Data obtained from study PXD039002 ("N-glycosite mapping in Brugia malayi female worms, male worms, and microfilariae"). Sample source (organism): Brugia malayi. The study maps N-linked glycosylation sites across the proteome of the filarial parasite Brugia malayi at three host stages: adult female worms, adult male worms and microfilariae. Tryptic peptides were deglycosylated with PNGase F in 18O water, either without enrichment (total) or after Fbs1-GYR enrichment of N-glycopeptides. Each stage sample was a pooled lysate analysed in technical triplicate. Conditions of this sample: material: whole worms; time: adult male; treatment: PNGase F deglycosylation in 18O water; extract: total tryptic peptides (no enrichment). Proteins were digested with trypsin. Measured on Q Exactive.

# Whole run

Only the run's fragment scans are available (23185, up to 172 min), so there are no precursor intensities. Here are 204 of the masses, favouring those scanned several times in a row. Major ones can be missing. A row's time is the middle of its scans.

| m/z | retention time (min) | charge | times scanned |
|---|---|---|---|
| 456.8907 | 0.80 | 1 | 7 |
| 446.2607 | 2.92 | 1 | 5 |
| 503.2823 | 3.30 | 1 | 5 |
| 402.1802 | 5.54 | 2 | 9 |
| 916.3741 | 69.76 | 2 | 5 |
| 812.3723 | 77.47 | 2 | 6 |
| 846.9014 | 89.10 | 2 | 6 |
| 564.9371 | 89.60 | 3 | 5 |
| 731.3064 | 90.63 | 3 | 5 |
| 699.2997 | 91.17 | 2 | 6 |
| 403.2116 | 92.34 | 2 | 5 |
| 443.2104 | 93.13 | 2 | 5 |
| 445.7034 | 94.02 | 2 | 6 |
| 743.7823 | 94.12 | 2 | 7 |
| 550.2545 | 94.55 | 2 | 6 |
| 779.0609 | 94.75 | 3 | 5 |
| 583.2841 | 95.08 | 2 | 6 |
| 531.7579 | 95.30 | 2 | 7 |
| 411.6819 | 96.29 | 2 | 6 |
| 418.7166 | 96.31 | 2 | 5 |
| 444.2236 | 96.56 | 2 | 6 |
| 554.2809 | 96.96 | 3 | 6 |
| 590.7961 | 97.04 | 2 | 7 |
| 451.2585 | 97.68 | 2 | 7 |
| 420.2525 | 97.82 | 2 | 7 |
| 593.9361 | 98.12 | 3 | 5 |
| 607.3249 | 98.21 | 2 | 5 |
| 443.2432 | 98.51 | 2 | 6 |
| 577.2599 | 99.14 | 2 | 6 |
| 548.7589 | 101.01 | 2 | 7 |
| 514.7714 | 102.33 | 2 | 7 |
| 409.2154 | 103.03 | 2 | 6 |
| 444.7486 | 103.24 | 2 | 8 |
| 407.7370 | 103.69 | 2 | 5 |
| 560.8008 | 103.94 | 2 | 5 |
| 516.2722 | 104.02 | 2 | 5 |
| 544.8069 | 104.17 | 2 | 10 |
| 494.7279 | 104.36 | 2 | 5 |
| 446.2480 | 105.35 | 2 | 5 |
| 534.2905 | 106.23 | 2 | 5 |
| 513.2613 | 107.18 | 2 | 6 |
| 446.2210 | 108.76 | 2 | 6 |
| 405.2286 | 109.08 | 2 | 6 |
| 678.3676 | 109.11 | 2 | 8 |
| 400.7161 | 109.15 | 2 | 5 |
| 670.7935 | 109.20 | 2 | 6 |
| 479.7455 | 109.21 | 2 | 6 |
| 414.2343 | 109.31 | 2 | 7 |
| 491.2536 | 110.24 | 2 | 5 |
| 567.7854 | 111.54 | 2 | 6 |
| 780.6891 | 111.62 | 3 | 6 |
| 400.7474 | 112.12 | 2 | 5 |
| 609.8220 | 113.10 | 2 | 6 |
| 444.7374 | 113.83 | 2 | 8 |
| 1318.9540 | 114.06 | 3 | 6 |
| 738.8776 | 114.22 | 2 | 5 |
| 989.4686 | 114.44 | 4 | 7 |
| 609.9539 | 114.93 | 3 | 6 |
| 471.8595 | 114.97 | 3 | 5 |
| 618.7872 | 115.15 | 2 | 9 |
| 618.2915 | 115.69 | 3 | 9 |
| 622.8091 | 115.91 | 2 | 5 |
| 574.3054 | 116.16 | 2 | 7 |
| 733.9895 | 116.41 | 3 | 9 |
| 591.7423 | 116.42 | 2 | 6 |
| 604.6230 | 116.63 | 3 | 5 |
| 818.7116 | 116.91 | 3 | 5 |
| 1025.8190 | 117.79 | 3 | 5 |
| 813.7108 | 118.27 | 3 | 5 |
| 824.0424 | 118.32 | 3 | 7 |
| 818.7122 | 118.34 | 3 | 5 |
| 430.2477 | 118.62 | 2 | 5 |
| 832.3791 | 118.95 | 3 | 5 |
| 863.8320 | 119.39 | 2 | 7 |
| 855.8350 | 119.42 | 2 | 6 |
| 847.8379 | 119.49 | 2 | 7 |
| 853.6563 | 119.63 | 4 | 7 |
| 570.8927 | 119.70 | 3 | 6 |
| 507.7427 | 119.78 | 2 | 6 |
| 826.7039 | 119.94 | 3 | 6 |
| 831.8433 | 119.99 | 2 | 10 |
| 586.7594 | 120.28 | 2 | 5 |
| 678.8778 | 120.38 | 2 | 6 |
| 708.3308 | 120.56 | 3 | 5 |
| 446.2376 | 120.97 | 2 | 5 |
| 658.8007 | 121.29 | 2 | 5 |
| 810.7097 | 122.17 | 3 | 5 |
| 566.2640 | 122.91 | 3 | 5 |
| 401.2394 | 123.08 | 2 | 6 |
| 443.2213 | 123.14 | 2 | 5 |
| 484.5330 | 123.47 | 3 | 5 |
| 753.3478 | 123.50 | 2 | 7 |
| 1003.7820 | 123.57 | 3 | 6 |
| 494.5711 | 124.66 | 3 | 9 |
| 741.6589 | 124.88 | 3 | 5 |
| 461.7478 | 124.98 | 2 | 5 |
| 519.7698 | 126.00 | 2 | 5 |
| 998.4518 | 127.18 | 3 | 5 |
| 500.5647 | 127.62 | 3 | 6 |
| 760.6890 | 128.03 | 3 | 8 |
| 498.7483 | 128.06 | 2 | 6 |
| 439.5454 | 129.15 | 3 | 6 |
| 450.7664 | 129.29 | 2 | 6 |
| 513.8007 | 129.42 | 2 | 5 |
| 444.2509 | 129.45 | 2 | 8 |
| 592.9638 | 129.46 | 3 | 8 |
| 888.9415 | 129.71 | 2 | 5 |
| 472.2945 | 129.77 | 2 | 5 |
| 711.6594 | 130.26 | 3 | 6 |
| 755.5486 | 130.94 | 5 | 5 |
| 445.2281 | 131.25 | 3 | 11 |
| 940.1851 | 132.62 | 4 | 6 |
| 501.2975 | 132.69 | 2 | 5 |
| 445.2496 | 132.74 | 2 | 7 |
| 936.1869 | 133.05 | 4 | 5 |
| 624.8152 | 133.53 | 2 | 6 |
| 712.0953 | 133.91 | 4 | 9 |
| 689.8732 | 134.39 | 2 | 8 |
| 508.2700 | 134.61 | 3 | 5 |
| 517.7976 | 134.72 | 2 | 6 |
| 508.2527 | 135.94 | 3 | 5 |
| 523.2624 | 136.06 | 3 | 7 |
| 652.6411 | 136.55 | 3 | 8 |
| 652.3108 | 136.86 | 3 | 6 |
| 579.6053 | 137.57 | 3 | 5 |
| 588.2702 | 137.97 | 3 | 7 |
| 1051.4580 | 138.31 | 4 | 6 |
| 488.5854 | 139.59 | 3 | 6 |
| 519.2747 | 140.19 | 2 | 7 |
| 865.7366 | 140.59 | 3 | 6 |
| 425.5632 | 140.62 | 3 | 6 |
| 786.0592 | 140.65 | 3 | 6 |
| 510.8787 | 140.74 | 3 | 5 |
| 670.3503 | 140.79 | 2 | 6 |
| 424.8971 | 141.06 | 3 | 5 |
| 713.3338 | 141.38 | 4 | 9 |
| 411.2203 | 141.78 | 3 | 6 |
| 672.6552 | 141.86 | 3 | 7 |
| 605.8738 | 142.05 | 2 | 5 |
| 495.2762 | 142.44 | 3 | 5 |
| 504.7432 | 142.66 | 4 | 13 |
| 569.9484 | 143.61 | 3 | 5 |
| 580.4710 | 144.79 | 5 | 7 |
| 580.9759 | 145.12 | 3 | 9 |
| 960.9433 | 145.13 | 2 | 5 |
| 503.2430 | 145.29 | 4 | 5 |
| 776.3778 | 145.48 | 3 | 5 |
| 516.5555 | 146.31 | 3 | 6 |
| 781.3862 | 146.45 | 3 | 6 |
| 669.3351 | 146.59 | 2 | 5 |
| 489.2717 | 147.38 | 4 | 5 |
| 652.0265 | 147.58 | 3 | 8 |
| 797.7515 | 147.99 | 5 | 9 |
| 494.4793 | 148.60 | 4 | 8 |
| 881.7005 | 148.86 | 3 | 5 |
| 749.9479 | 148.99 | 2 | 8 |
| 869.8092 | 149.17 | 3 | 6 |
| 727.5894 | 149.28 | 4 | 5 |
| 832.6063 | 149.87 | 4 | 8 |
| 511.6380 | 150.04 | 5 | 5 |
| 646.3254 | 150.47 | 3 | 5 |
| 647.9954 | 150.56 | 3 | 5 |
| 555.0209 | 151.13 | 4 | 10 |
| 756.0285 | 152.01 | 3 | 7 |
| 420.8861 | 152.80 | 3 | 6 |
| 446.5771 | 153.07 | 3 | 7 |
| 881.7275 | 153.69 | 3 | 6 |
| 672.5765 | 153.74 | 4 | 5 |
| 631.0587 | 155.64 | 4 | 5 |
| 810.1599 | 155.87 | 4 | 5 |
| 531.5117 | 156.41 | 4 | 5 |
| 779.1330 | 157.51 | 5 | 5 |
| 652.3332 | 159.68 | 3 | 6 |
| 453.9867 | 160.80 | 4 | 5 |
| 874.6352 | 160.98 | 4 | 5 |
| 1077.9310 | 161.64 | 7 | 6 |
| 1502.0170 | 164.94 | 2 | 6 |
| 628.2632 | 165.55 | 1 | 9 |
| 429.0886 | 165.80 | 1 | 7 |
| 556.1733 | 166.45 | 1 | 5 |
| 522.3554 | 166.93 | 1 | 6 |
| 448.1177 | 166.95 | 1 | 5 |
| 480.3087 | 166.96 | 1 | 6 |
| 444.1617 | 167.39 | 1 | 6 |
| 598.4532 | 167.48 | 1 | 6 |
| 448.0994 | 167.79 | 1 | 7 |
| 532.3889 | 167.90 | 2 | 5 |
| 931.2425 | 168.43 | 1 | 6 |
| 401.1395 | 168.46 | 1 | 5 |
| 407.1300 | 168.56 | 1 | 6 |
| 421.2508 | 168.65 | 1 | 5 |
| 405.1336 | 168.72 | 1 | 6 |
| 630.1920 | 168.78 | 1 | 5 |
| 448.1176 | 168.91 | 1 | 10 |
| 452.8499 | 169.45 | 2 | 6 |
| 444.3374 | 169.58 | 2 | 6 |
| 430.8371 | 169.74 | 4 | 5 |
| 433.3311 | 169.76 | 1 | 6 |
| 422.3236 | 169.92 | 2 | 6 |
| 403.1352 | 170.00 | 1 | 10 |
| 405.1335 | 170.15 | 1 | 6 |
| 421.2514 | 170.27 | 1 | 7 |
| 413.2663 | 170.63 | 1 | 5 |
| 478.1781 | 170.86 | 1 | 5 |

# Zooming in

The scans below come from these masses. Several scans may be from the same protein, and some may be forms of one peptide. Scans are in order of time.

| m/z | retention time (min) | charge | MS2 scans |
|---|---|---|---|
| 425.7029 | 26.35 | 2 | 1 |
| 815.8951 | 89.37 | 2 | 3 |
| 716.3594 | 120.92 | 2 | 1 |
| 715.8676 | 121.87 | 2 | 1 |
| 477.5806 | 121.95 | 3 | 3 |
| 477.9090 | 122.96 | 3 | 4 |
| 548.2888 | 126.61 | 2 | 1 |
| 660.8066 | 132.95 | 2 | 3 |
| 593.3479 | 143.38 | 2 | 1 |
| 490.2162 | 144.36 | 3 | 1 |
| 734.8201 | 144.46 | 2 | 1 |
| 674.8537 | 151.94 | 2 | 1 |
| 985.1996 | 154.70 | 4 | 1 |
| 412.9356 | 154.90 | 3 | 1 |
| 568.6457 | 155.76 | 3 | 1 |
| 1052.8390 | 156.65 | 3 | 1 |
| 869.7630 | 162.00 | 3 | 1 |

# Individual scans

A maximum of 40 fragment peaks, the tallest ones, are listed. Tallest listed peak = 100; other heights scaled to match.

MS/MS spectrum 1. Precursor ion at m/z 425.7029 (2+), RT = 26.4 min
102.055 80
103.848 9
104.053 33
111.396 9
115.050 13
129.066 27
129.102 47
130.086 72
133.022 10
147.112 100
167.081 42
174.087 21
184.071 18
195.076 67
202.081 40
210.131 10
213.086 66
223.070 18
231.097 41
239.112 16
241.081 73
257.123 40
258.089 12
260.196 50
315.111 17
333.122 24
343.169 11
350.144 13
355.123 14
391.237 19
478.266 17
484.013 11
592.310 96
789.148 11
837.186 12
Interpretation: no confident match

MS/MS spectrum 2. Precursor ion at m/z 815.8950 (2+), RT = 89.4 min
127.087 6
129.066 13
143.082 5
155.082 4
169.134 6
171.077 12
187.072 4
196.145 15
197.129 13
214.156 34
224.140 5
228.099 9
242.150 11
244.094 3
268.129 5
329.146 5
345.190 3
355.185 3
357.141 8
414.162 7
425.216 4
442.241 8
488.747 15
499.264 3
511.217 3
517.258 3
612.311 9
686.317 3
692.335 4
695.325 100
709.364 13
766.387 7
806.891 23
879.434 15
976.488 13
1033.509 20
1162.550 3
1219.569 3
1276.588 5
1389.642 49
Interpretation: no peptide assigned

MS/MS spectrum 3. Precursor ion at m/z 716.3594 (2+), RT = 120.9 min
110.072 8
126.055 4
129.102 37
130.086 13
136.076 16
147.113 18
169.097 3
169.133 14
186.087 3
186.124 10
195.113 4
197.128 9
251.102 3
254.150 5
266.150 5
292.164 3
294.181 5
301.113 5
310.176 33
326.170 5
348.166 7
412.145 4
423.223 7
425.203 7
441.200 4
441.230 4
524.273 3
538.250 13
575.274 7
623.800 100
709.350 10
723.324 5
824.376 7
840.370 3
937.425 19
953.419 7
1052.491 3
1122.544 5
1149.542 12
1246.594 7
Interpretation: GKPPVEN[Deamidated]GQVDYK
Confidence: 0.99
Source protein: Bm2632, isoform a (Bm1_40180, A0A0J9Y321)
Fragment ions: {"623.800": "y11^2", "129.102": "y1-18", "310.176": "y2", "147.113": "y1", "136.076": "immonium Y", "169.133": "internal PV-28", "538.250": "internal PPVEN[Deamidated]", "130.086": "y1-17", "1149.542": "y10", "709.350": "y6", "186.124": "b2", "197.128": "internal PV", "1246.594": "y11", "423.223": "internal PPVE", "824.376": "y7", "425.203": "y3", "575.274": "y10^2", "953.419": "y8", "266.150": "b3-17", "294.181": "internal PPV", "326.170": "internal PVE", "301.113": "internal N[Deamidated]GQ", "1122.544": "b11", "441.200": "internal PVEN[Deamidated]", "195.113": "internal PP", "1052.491": "y9", "169.097": "b2-17", "524.273": "y4", "186.087": "internal GQ", "292.164": "y2-18"}

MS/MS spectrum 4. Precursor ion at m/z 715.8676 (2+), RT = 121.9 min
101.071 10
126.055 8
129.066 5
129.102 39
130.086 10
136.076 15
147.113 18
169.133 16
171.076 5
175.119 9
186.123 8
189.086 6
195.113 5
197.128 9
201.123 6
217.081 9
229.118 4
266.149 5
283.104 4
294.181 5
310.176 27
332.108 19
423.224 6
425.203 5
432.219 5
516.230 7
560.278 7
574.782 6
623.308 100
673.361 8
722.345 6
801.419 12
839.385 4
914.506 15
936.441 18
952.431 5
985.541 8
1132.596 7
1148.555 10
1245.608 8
Compared with scan 3, this peptide measures about 0.98 Da lighter. The peaks in common include scan 3's b2, y1, y2 and y3. Shifted by that mass, divided by the ion's charge: scan 3's y8 to 952.431, y10 to 1148.555, y10^2 to 574.782, y11 to 1245.608, y11^2 to 623.308.
Interpretation: GKPPVENGQVDYK
Confidence: 0.99
Source protein: Bm2632, isoform a (Bm1_40180, A0A0J9Y321)
Fragment ions: {"623.308": "y11^2", "129.102": "y1-18", "310.176": "y2", "147.113": "y1", "169.133": "internal PV-28", "136.076": "immonium Y", "130.086": "y1-17", "1148.555": "y10", "101.071": "immonium Q", "197.128": "internal PV", "186.123": "b2", "1245.608": "y11", "574.782": "y10^2", "201.123": "internal VE-28", "423.224": "internal PPVE", "294.181": "internal PPV", "266.149": "b3-17", "195.113": "internal PP", "425.203": "y3", "952.431": "y8", "229.118": "internal VE"}

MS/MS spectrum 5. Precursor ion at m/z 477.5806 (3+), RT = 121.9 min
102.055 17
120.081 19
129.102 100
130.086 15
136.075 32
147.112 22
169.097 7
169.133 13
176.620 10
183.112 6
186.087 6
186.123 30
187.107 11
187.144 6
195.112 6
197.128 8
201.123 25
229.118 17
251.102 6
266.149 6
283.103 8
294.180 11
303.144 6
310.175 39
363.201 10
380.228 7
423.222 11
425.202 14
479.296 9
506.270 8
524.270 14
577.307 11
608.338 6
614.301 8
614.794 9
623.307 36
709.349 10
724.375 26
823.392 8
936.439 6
The same neutral mass as scan 4, at another charge and at about the same time. Shared peaks include that scan's b2, y1, y2, y3 and y11^2.
Interpretation: GKPPVENGQVDYK
Confidence: 0.99
Source protein: Bm2632, isoform a (Bm1_40180, A0A0J9Y321)
Fragment ions: {"129.102": "y1-18", "310.175": "y2", "623.307": "y11^2", "136.075": "immonium Y", "186.123": "b2", "201.123": "internal VE-28", "147.112": "y1", "102.055": "immonium E", "229.118": "internal VE", "130.086": "y1-17", "425.202": "y3", "524.270": "y4", "169.133": "internal PV-28", "423.222": "internal PPVE", "294.180": "internal PPV", "363.201": "b4-17", "709.349": "y6", "479.296": "b5", "614.794": "y11-17^2", "614.301": "y11-18^2", "823.392": "y7", "197.128": "internal PV", "169.097": "b2-17", "380.228": "b4", "195.112": "internal PP", "266.149": "b3-17", "608.338": "b6", "186.087": "internal GQ"}

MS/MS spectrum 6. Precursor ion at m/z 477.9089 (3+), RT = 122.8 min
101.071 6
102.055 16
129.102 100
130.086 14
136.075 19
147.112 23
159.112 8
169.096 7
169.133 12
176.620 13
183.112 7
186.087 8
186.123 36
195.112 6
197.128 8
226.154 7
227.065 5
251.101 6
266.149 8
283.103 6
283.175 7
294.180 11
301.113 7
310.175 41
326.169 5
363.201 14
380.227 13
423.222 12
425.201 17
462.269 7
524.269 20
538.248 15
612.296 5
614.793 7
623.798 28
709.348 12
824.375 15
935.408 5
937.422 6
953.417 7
The same neutral mass as scan 3, in a different charge state, but 2 min later. The peaks in common include scan 3's y1, y2, y3, y4, y6, y7, y8 and y11^2.
Interpretation: GKPPVEN[Deamidated]GQVDYK
Confidence: 0.99
Source protein: Bm2632, isoform a (Bm1_40180, A0A0J9Y321)
Fragment ions: {"129.102": "y1-18", "310.175": "y2", "186.123": "b2", "623.798": "y11^2", "147.112": "y1", "524.269": "y4", "136.075": "immonium Y", "425.201": "y3", "102.055": "immonium E", "538.248": "internal PPVEN[Deamidated]", "824.375": "y7", "363.201": "b4-17", "130.086": "y1-17", "380.227": "b4", "709.348": "y6", "423.222": "internal PPVE", "169.133": "internal PV-28", "294.180": "internal PPV", "266.149": "b3-17", "186.087": "internal GQ", "197.128": "internal PV", "953.417": "y8", "169.096": "b2-17", "301.113": "internal N[Deamidated]GQ", "226.154": "internal KP", "283.175": "b3", "462.269": "b5-17", "614.793": "y11-18^2", "195.112": "internal PP", "101.071": "immonium Q", "935.408": "y8-18", "326.169": "internal PVE"}

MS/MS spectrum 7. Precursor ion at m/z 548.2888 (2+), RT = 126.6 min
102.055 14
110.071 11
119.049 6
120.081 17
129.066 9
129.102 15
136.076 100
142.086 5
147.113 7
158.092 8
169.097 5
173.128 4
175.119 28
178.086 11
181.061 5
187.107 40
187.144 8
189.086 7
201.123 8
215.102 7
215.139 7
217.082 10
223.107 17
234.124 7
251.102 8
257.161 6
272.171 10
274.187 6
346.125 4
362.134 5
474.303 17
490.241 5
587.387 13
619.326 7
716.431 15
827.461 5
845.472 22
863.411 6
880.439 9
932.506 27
Interpretation: YSEELSLVR
Confidence: 0.99
Source protein: BMA-UNC-112 (bma-unc-112, A0A0K0J7L2)
Fragment ions: {"136.076": "immonium Y", "175.119": "y1", "932.506": "y8", "845.472": "y7", "474.303": "y4", "223.107": "a2", "716.431": "y6", "102.055": "immonium E", "587.387": "y5", "217.082": "internal SE", "251.102": "b2", "158.092": "y1-17", "201.123": "internal LS", "189.086": "internal SE-28", "274.187": "y2", "257.161": "y2-17", "362.134": "b3-18", "827.461": "y7-18", "173.128": "internal LS-28", "346.125": "internal SEE"}

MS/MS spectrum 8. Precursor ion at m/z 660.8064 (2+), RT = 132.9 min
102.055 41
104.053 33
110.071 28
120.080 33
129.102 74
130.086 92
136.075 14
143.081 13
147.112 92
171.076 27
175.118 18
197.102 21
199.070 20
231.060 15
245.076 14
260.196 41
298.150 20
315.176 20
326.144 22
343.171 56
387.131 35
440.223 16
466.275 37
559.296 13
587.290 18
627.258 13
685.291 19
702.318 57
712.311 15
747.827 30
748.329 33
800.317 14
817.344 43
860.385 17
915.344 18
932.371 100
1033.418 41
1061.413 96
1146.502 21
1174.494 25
Interpretation: RGEPFDDDEIK
Confidence: 0.99
Source protein: Bm2632, isoform a (Bm1_40180, A0A0J9Y321)
Fragment ions: {"932.371": "b8", "1061.413": "b9", "130.086": "y1-17", "147.112": "y1", "129.102": "y1-18", "702.318": "b6", "343.171": "b3", "817.344": "b7", "102.055": "immonium E", "260.196": "y2", "1033.418": "a9", "120.080": "immonium F", "1174.494": "b10", "326.144": "b3-17", "197.102": "b2-17", "1146.502": "a10", "315.176": "a3", "685.291": "b6-17", "915.344": "b8-17", "587.290": "b5", "440.223": "b4", "231.060": "internal DD", "800.317": "b7-17", "245.076": "internal DE", "559.296": "a5"}

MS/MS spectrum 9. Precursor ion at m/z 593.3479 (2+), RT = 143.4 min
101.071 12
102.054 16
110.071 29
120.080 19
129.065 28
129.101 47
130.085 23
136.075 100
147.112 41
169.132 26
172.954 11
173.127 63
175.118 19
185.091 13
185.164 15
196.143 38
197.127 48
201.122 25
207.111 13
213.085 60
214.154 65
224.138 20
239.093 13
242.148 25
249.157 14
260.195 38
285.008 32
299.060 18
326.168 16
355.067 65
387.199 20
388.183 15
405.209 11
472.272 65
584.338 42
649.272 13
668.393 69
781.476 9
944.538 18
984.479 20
Interpretation: QIYIPVPDIK
Confidence: 0.99
Source protein: BMA-SPG-7, isoform d (bma-spg-7, A0A0I9NBH9)
Fragment ions: {"136.075": "immonium Y", "668.393": "y6", "472.272": "y4", "214.154": "a2", "213.085": "internal PD", "197.127": "internal PV", "129.101": "y1-18", "584.338": "prec-18^2", "147.112": "y1", "260.195": "y2", "169.132": "internal PV-28", "242.148": "b2", "130.085": "y1-17", "387.199": "b3-18", "224.138": "b2-18", "944.538": "y8", "326.168": "internal PDI", "388.183": "b3-17", "185.091": "internal PD-28", "101.071": "a1", "405.209": "b3", "781.476": "y7"}

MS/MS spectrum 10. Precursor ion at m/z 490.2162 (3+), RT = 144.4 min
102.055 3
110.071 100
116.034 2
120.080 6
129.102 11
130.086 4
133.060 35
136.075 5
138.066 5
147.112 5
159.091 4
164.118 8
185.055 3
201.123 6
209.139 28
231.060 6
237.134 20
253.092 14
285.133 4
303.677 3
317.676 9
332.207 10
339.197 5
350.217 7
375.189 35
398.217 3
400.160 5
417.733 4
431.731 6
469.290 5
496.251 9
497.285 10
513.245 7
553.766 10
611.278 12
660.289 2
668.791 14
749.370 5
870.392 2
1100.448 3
Interpretation: HVLFHDIEDDDN
Confidence: 0.99
Source protein: PRA1 family protein (Bm8029, A0A4E9FJ76)
Fragment ions: {"110.071": "immonium H", "375.189": "b6^2", "133.060": "y1", "209.139": "a2", "237.134": "b2", "668.791": "b11^2", "253.092": "internal HD", "611.278": "b10^2", "497.285": "b4", "332.207": "b3-18", "553.766": "b9^2", "496.251": "b8^2", "317.676": "b5^2", "350.217": "b3", "513.245": "internal LFHD", "431.731": "b7^2", "120.080": "immonium F", "231.060": "y2-17", "400.160": "internal FHD", "469.290": "a4", "749.370": "b6", "285.133": "internal FH", "398.217": "internal LFH", "102.055": "immonium E", "116.034": "y1-17"}

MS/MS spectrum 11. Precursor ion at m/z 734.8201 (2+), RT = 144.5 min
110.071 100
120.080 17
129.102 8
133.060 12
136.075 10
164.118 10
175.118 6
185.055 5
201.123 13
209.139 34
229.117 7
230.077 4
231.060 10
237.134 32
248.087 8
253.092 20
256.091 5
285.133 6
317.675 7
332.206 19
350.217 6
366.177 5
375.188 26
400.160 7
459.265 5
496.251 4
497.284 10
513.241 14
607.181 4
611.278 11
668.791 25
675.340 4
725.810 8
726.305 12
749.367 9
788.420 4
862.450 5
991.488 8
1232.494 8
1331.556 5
Same neutral mass as scan 10, at another charge and at about the same time. Recurring here: scan 10's b3, b4, b6, b6^2, b8^2, b10^2, b11^2 and y1.
Interpretation: HVLFHDIEDDDN
Confidence: 0.99
Source protein: PRA1 family protein (Bm8029, A0A4E9FJ76)
Fragment ions: {"110.071": "immonium H", "209.139": "a2", "237.134": "b2", "375.188": "b6^2", "668.791": "b11^2", "253.092": "internal HD", "332.206": "b3-18", "120.080": "immonium F", "513.241": "internal LFHD", "201.123": "internal DI-28", "726.305": "prec-17^2", "133.060": "y1", "611.278": "b10^2", "497.284": "b4", "231.060": "y2-17", "749.367": "b6", "725.810": "prec-18^2", "1232.494": "y10", "248.087": "y2", "991.488": "b8", "229.117": "internal DI", "400.160": "internal FHD", "350.217": "b3", "285.133": "internal FH", "366.177": "internal HDI", "862.450": "b7", "496.251": "b8^2", "607.181": "y5", "230.077": "y2-18"}

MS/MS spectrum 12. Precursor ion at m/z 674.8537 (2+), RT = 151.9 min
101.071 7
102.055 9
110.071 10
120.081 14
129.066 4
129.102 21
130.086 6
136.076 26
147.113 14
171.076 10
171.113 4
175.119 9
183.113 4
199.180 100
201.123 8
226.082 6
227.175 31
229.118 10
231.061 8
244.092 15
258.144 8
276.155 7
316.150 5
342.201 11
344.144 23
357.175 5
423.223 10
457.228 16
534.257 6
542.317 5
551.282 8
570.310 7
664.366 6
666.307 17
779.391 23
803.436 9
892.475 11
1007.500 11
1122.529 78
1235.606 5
Interpretation: LIDDLLDQFEK
Confidence: 0.99
Source protein: BMA-SPG-7, isoform d (bma-spg-7, A0A0I9NBH9)
Fragment ions: {"199.180": "a2", "1122.529": "y9", "227.175": "b2", "779.391": "y6", "344.144": "internal IDD", "129.102": "y1-18", "666.307": "y5", "457.228": "b4", "244.092": "internal DQ", "120.081": "immonium F", "147.113": "y1", "1007.500": "y8", "892.475": "y7", "342.201": "b3", "229.118": "internal ID", "423.223": "y3", "102.055": "immonium E", "201.123": "internal ID-28", "551.282": "y4", "231.061": "internal DD", "258.144": "y2-18", "570.310": "b5", "276.155": "y2", "101.071": "immonium Q", "534.257": "y4-17", "130.086": "y1-17", "542.317": "a5", "357.175": "internal LDQ", "1235.606": "y10"}

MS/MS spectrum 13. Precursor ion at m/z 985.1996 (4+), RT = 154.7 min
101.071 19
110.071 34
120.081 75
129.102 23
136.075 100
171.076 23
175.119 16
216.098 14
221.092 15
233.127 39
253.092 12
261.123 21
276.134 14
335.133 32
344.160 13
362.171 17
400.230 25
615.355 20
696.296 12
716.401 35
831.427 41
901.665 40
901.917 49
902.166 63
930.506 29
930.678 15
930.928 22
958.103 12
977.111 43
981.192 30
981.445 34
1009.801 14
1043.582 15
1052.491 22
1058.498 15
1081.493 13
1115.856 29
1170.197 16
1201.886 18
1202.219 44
Interpretation: YGNPYTSGAVGSQYDYVHDEEDATFQLVDTSKPQR
Confidence: 0.90
Source protein: Eukaryotic translation initiation factor 3 subunit D (bma-eif-3.d, A0A1P6C516)
Fragment ions: {"136.075": "immonium Y", "120.081": "immonium F", "902.166": "y32^4+2i", "901.917": "y32^4+i", "1202.219": "y32^3+i", "831.427": "y7", "901.665": "y32^4", "233.127": "internal PY-28", "716.401": "y6", "110.071": "immonium H", "981.445": "y17-17^2", "335.133": "b3", "930.506": "y8", "400.230": "y3", "1052.491": "y28^3", "261.123": "internal PY", "615.355": "y5", "101.071": "immonium Q", "1201.886": "y32^3", "362.171": "internal PYT", "175.119": "y1", "1043.582": "y9", "221.092": "b2", "1058.498": "y18^2", "276.134": "internal FQ", "216.098": "internal SQ", "1009.801": "y26^3", "1081.493": "y29^3", "344.160": "internal PYT-18", "696.296": "b6", "253.092": "internal HD"}

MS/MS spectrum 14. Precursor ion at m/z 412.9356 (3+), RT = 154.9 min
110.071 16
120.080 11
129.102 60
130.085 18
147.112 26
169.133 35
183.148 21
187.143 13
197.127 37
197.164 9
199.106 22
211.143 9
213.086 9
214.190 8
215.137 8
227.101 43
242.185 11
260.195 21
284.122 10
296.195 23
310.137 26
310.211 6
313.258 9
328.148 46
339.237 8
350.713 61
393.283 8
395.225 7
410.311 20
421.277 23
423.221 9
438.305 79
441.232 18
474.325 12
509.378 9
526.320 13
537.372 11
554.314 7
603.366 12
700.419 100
Interpretation: KLPVVPETILK
Confidence: 0.99
Source protein: Large ribosomal subunit protein uL30 (bma-rpl-7, A0A0I9N3I6)
Fragment ions: {"700.419": "y6", "438.305": "b4", "350.713": "y6^2", "129.102": "y1-18", "328.148": "internal PET", "227.101": "internal PE", "197.127": "internal PV", "169.133": "internal PV-28", "147.112": "y1", "310.137": "internal PET-18", "296.195": "internal PVV", "421.277": "b4-17", "199.106": "internal PE-28", "260.195": "y2", "410.311": "a4", "130.085": "y1-17", "441.232": "internal PETI", "187.143": "y3^2", "603.366": "y5", "474.325": "y4", "242.185": "b2", "537.372": "b5", "509.378": "a5", "211.143": "b4-17^2", "214.190": "a2", "339.237": "b3", "215.137": "internal TI", "554.314": "internal PETIL", "310.211": "internal LPV"}

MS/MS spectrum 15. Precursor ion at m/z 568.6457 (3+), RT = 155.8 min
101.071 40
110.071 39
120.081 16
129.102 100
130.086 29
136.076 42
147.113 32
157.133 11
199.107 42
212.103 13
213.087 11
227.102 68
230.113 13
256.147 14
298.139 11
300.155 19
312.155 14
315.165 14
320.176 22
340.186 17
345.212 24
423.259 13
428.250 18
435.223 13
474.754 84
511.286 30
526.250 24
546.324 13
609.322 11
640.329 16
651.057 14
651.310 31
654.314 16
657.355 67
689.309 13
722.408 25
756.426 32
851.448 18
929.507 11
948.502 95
Interpretation: KADLTQVPELADYLK
Confidence: 0.99
Source protein: BMA-UNC-112 (bma-unc-112, A0A0K0J7L2)
Fragment ions: {"129.102": "y1-18", "948.502": "y8", "474.754": "y8^2", "227.102": "internal PE", "657.355": "b6", "136.076": "immonium Y", "199.107": "internal PE-28", "101.071": "immonium Q", "147.113": "y1", "756.426": "b7", "511.286": "b5-18", "130.086": "y1-17", "722.408": "y6", "526.250": "internal PELAD", "320.176": "b6-18^2", "300.155": "internal ADL", "851.448": "y7", "428.250": "b4", "340.186": "internal PEL", "640.329": "b6-17", "315.165": "b3", "256.147": "b5-18^2", "423.259": "y3", "212.103": "internal TQ-18", "230.113": "internal TQ", "689.309": "internal PELADY", "609.322": "y5", "298.139": "b3-17"}

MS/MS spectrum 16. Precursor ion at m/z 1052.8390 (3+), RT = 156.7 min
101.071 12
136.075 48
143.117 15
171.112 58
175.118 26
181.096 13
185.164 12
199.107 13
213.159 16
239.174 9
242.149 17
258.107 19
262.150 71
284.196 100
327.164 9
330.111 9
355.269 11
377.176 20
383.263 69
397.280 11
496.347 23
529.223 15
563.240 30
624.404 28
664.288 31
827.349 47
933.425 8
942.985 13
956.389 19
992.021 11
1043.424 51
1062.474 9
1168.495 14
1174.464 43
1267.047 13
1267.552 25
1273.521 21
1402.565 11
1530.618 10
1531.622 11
Interpretation: AVIVIQPTPTQSDYLQEVMSEYTGEDSR
Confidence: 0.99
Source protein: PRA1 family protein (Bm8029, A0A4E9FJ76)
Fragment ions: {"284.196": "b3", "262.150": "y2", "383.263": "b4", "171.112": "b2", "1043.424": "y9", "136.075": "immonium Y", "827.349": "y7", "1174.464": "y10", "664.288": "y6", "563.240": "y5", "624.404": "b6", "175.118": "y1", "1267.552": "y22^2+i", "496.347": "b5", "1273.521": "y11", "377.176": "y3", "258.107": "internal QE", "956.389": "y8", "242.149": "internal IQ", "213.159": "internal VI", "143.117": "a2", "529.223": "internal PTQSD", "1267.047": "y22^2", "199.107": "internal PT", "181.096": "internal PT-18", "185.164": "internal VI-28", "101.071": "immonium Q", "1402.565": "y12", "1531.622": "y13+i", "355.269": "a4", "1530.618": "y13", "327.164": "internal QPT"}

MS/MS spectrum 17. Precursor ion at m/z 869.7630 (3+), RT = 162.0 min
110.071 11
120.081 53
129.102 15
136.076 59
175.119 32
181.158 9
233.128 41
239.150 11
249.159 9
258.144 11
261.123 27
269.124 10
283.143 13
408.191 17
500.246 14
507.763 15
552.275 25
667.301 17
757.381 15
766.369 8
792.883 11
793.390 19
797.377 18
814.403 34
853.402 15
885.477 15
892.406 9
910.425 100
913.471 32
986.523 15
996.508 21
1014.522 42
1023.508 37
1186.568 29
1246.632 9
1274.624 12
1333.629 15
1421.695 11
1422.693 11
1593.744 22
Interpretation: VREDASVGVTPYFYIGSVDTFER
Confidence: 0.99
Source protein: BMA-SPG-7, isoform d (bma-spg-7, A0A0I9NBH9)
Fragment ions: {"910.425": "y8", "136.076": "immonium Y", "120.081": "b2-17^2", "1014.522": "b10", "233.128": "internal PY-28", "1023.508": "y9", "814.403": "b8", "175.119": "y1", "913.471": "b9", "1186.568": "y10", "261.123": "internal PY", "552.275": "y4", "1593.744": "y13", "996.508": "b10-18", "793.390": "b14^2+i", "797.377": "y13^2", "408.191": "internal PYF", "667.301": "y5", "885.477": "a9", "507.763": "b10^2", "986.523": "a10", "853.402": "y7", "1333.629": "y11", "757.381": "b7", "500.246": "b4", "1274.624": "b12", "258.144": "internal ASV", "1422.693": "b13+i", "792.883": "b14^2", "1421.695": "b13", "239.150": "b2-17", "892.406": "y8-18", "1246.632": "a12", "766.369": "y6"}

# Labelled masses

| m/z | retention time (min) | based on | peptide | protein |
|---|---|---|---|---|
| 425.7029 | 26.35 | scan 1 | unknown | - |
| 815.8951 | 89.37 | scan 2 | unknown | - |
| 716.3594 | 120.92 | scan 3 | GKPPVEN[Deamidated]GQVDYK | Bm2632, isoform a (A0A0J9Y321) |
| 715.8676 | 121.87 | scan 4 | GKPPVENGQVDYK | Bm2632, isoform a (A0A0J9Y321) |
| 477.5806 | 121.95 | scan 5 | GKPPVENGQVDYK | Bm2632, isoform a (A0A0J9Y321) |
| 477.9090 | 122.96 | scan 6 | GKPPVEN[Deamidated]GQVDYK | Bm2632, isoform a (A0A0J9Y321) |
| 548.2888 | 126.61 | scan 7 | YSEELSLVR | bma-unc-112 |
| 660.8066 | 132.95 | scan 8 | RGEPFDDDEIK | Bm2632, isoform a (A0A0J9Y321) |
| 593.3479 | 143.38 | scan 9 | QIYIPVPDIK | bma-spg-7 |
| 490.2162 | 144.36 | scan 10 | HVLFHDIEDDDN | PRA1 family protein (A0A4E9FJ76) |
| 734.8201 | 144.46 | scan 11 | HVLFHDIEDDDN | PRA1 family protein (A0A4E9FJ76) |
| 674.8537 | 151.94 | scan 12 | LIDDLLDQFEK | bma-spg-7 |
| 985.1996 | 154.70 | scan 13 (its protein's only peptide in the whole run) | YGNPYTSGAVGSQYDYVHDEEDATFQLVDTSKPQR | bma-eif-3.d (rests on one peptide) |
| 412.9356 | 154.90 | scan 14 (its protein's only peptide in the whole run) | KLPVVPETILK | bma-rpl-7 (rests on one peptide) |
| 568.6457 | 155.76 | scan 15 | KADLTQVPELADYLK | bma-unc-112 |
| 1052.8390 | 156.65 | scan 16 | AVIVIQPTPTQSDYLQEVMSEYTGEDSR | PRA1 family protein (A0A4E9FJ76) |
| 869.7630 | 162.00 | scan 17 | VREDASVGVTPYFYIGSVDTFER | bma-spg-7 |

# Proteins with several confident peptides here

- Scans 3, 4, 5, 6 and 8: 2 peptides of Bm2632, isoform a (Bm1_40180, A0A0J9Y321). These scans cover residues 126-136 and 141-153 of its 170 residues.
- Scans 7 and 15: 2 peptides of BMA-UNC-112 (bma-unc-112, A0A0K0J7L2). These scans cover residues 131-139 and 397-411 of its 717 residues.
- Scans 9, 12 and 17: 3 peptides of BMA-SPG-7, isoform d (bma-spg-7, A0A0I9NBH9). These scans cover residues 100-110, 213-235 and 500-509 of its 828 residues.
- Scans 10, 11 and 16: 2 peptides of PRA1 family protein (Bm8029, A0A4E9FJ76). These scans cover residues 7-34 and 224-235 of its 235 residues.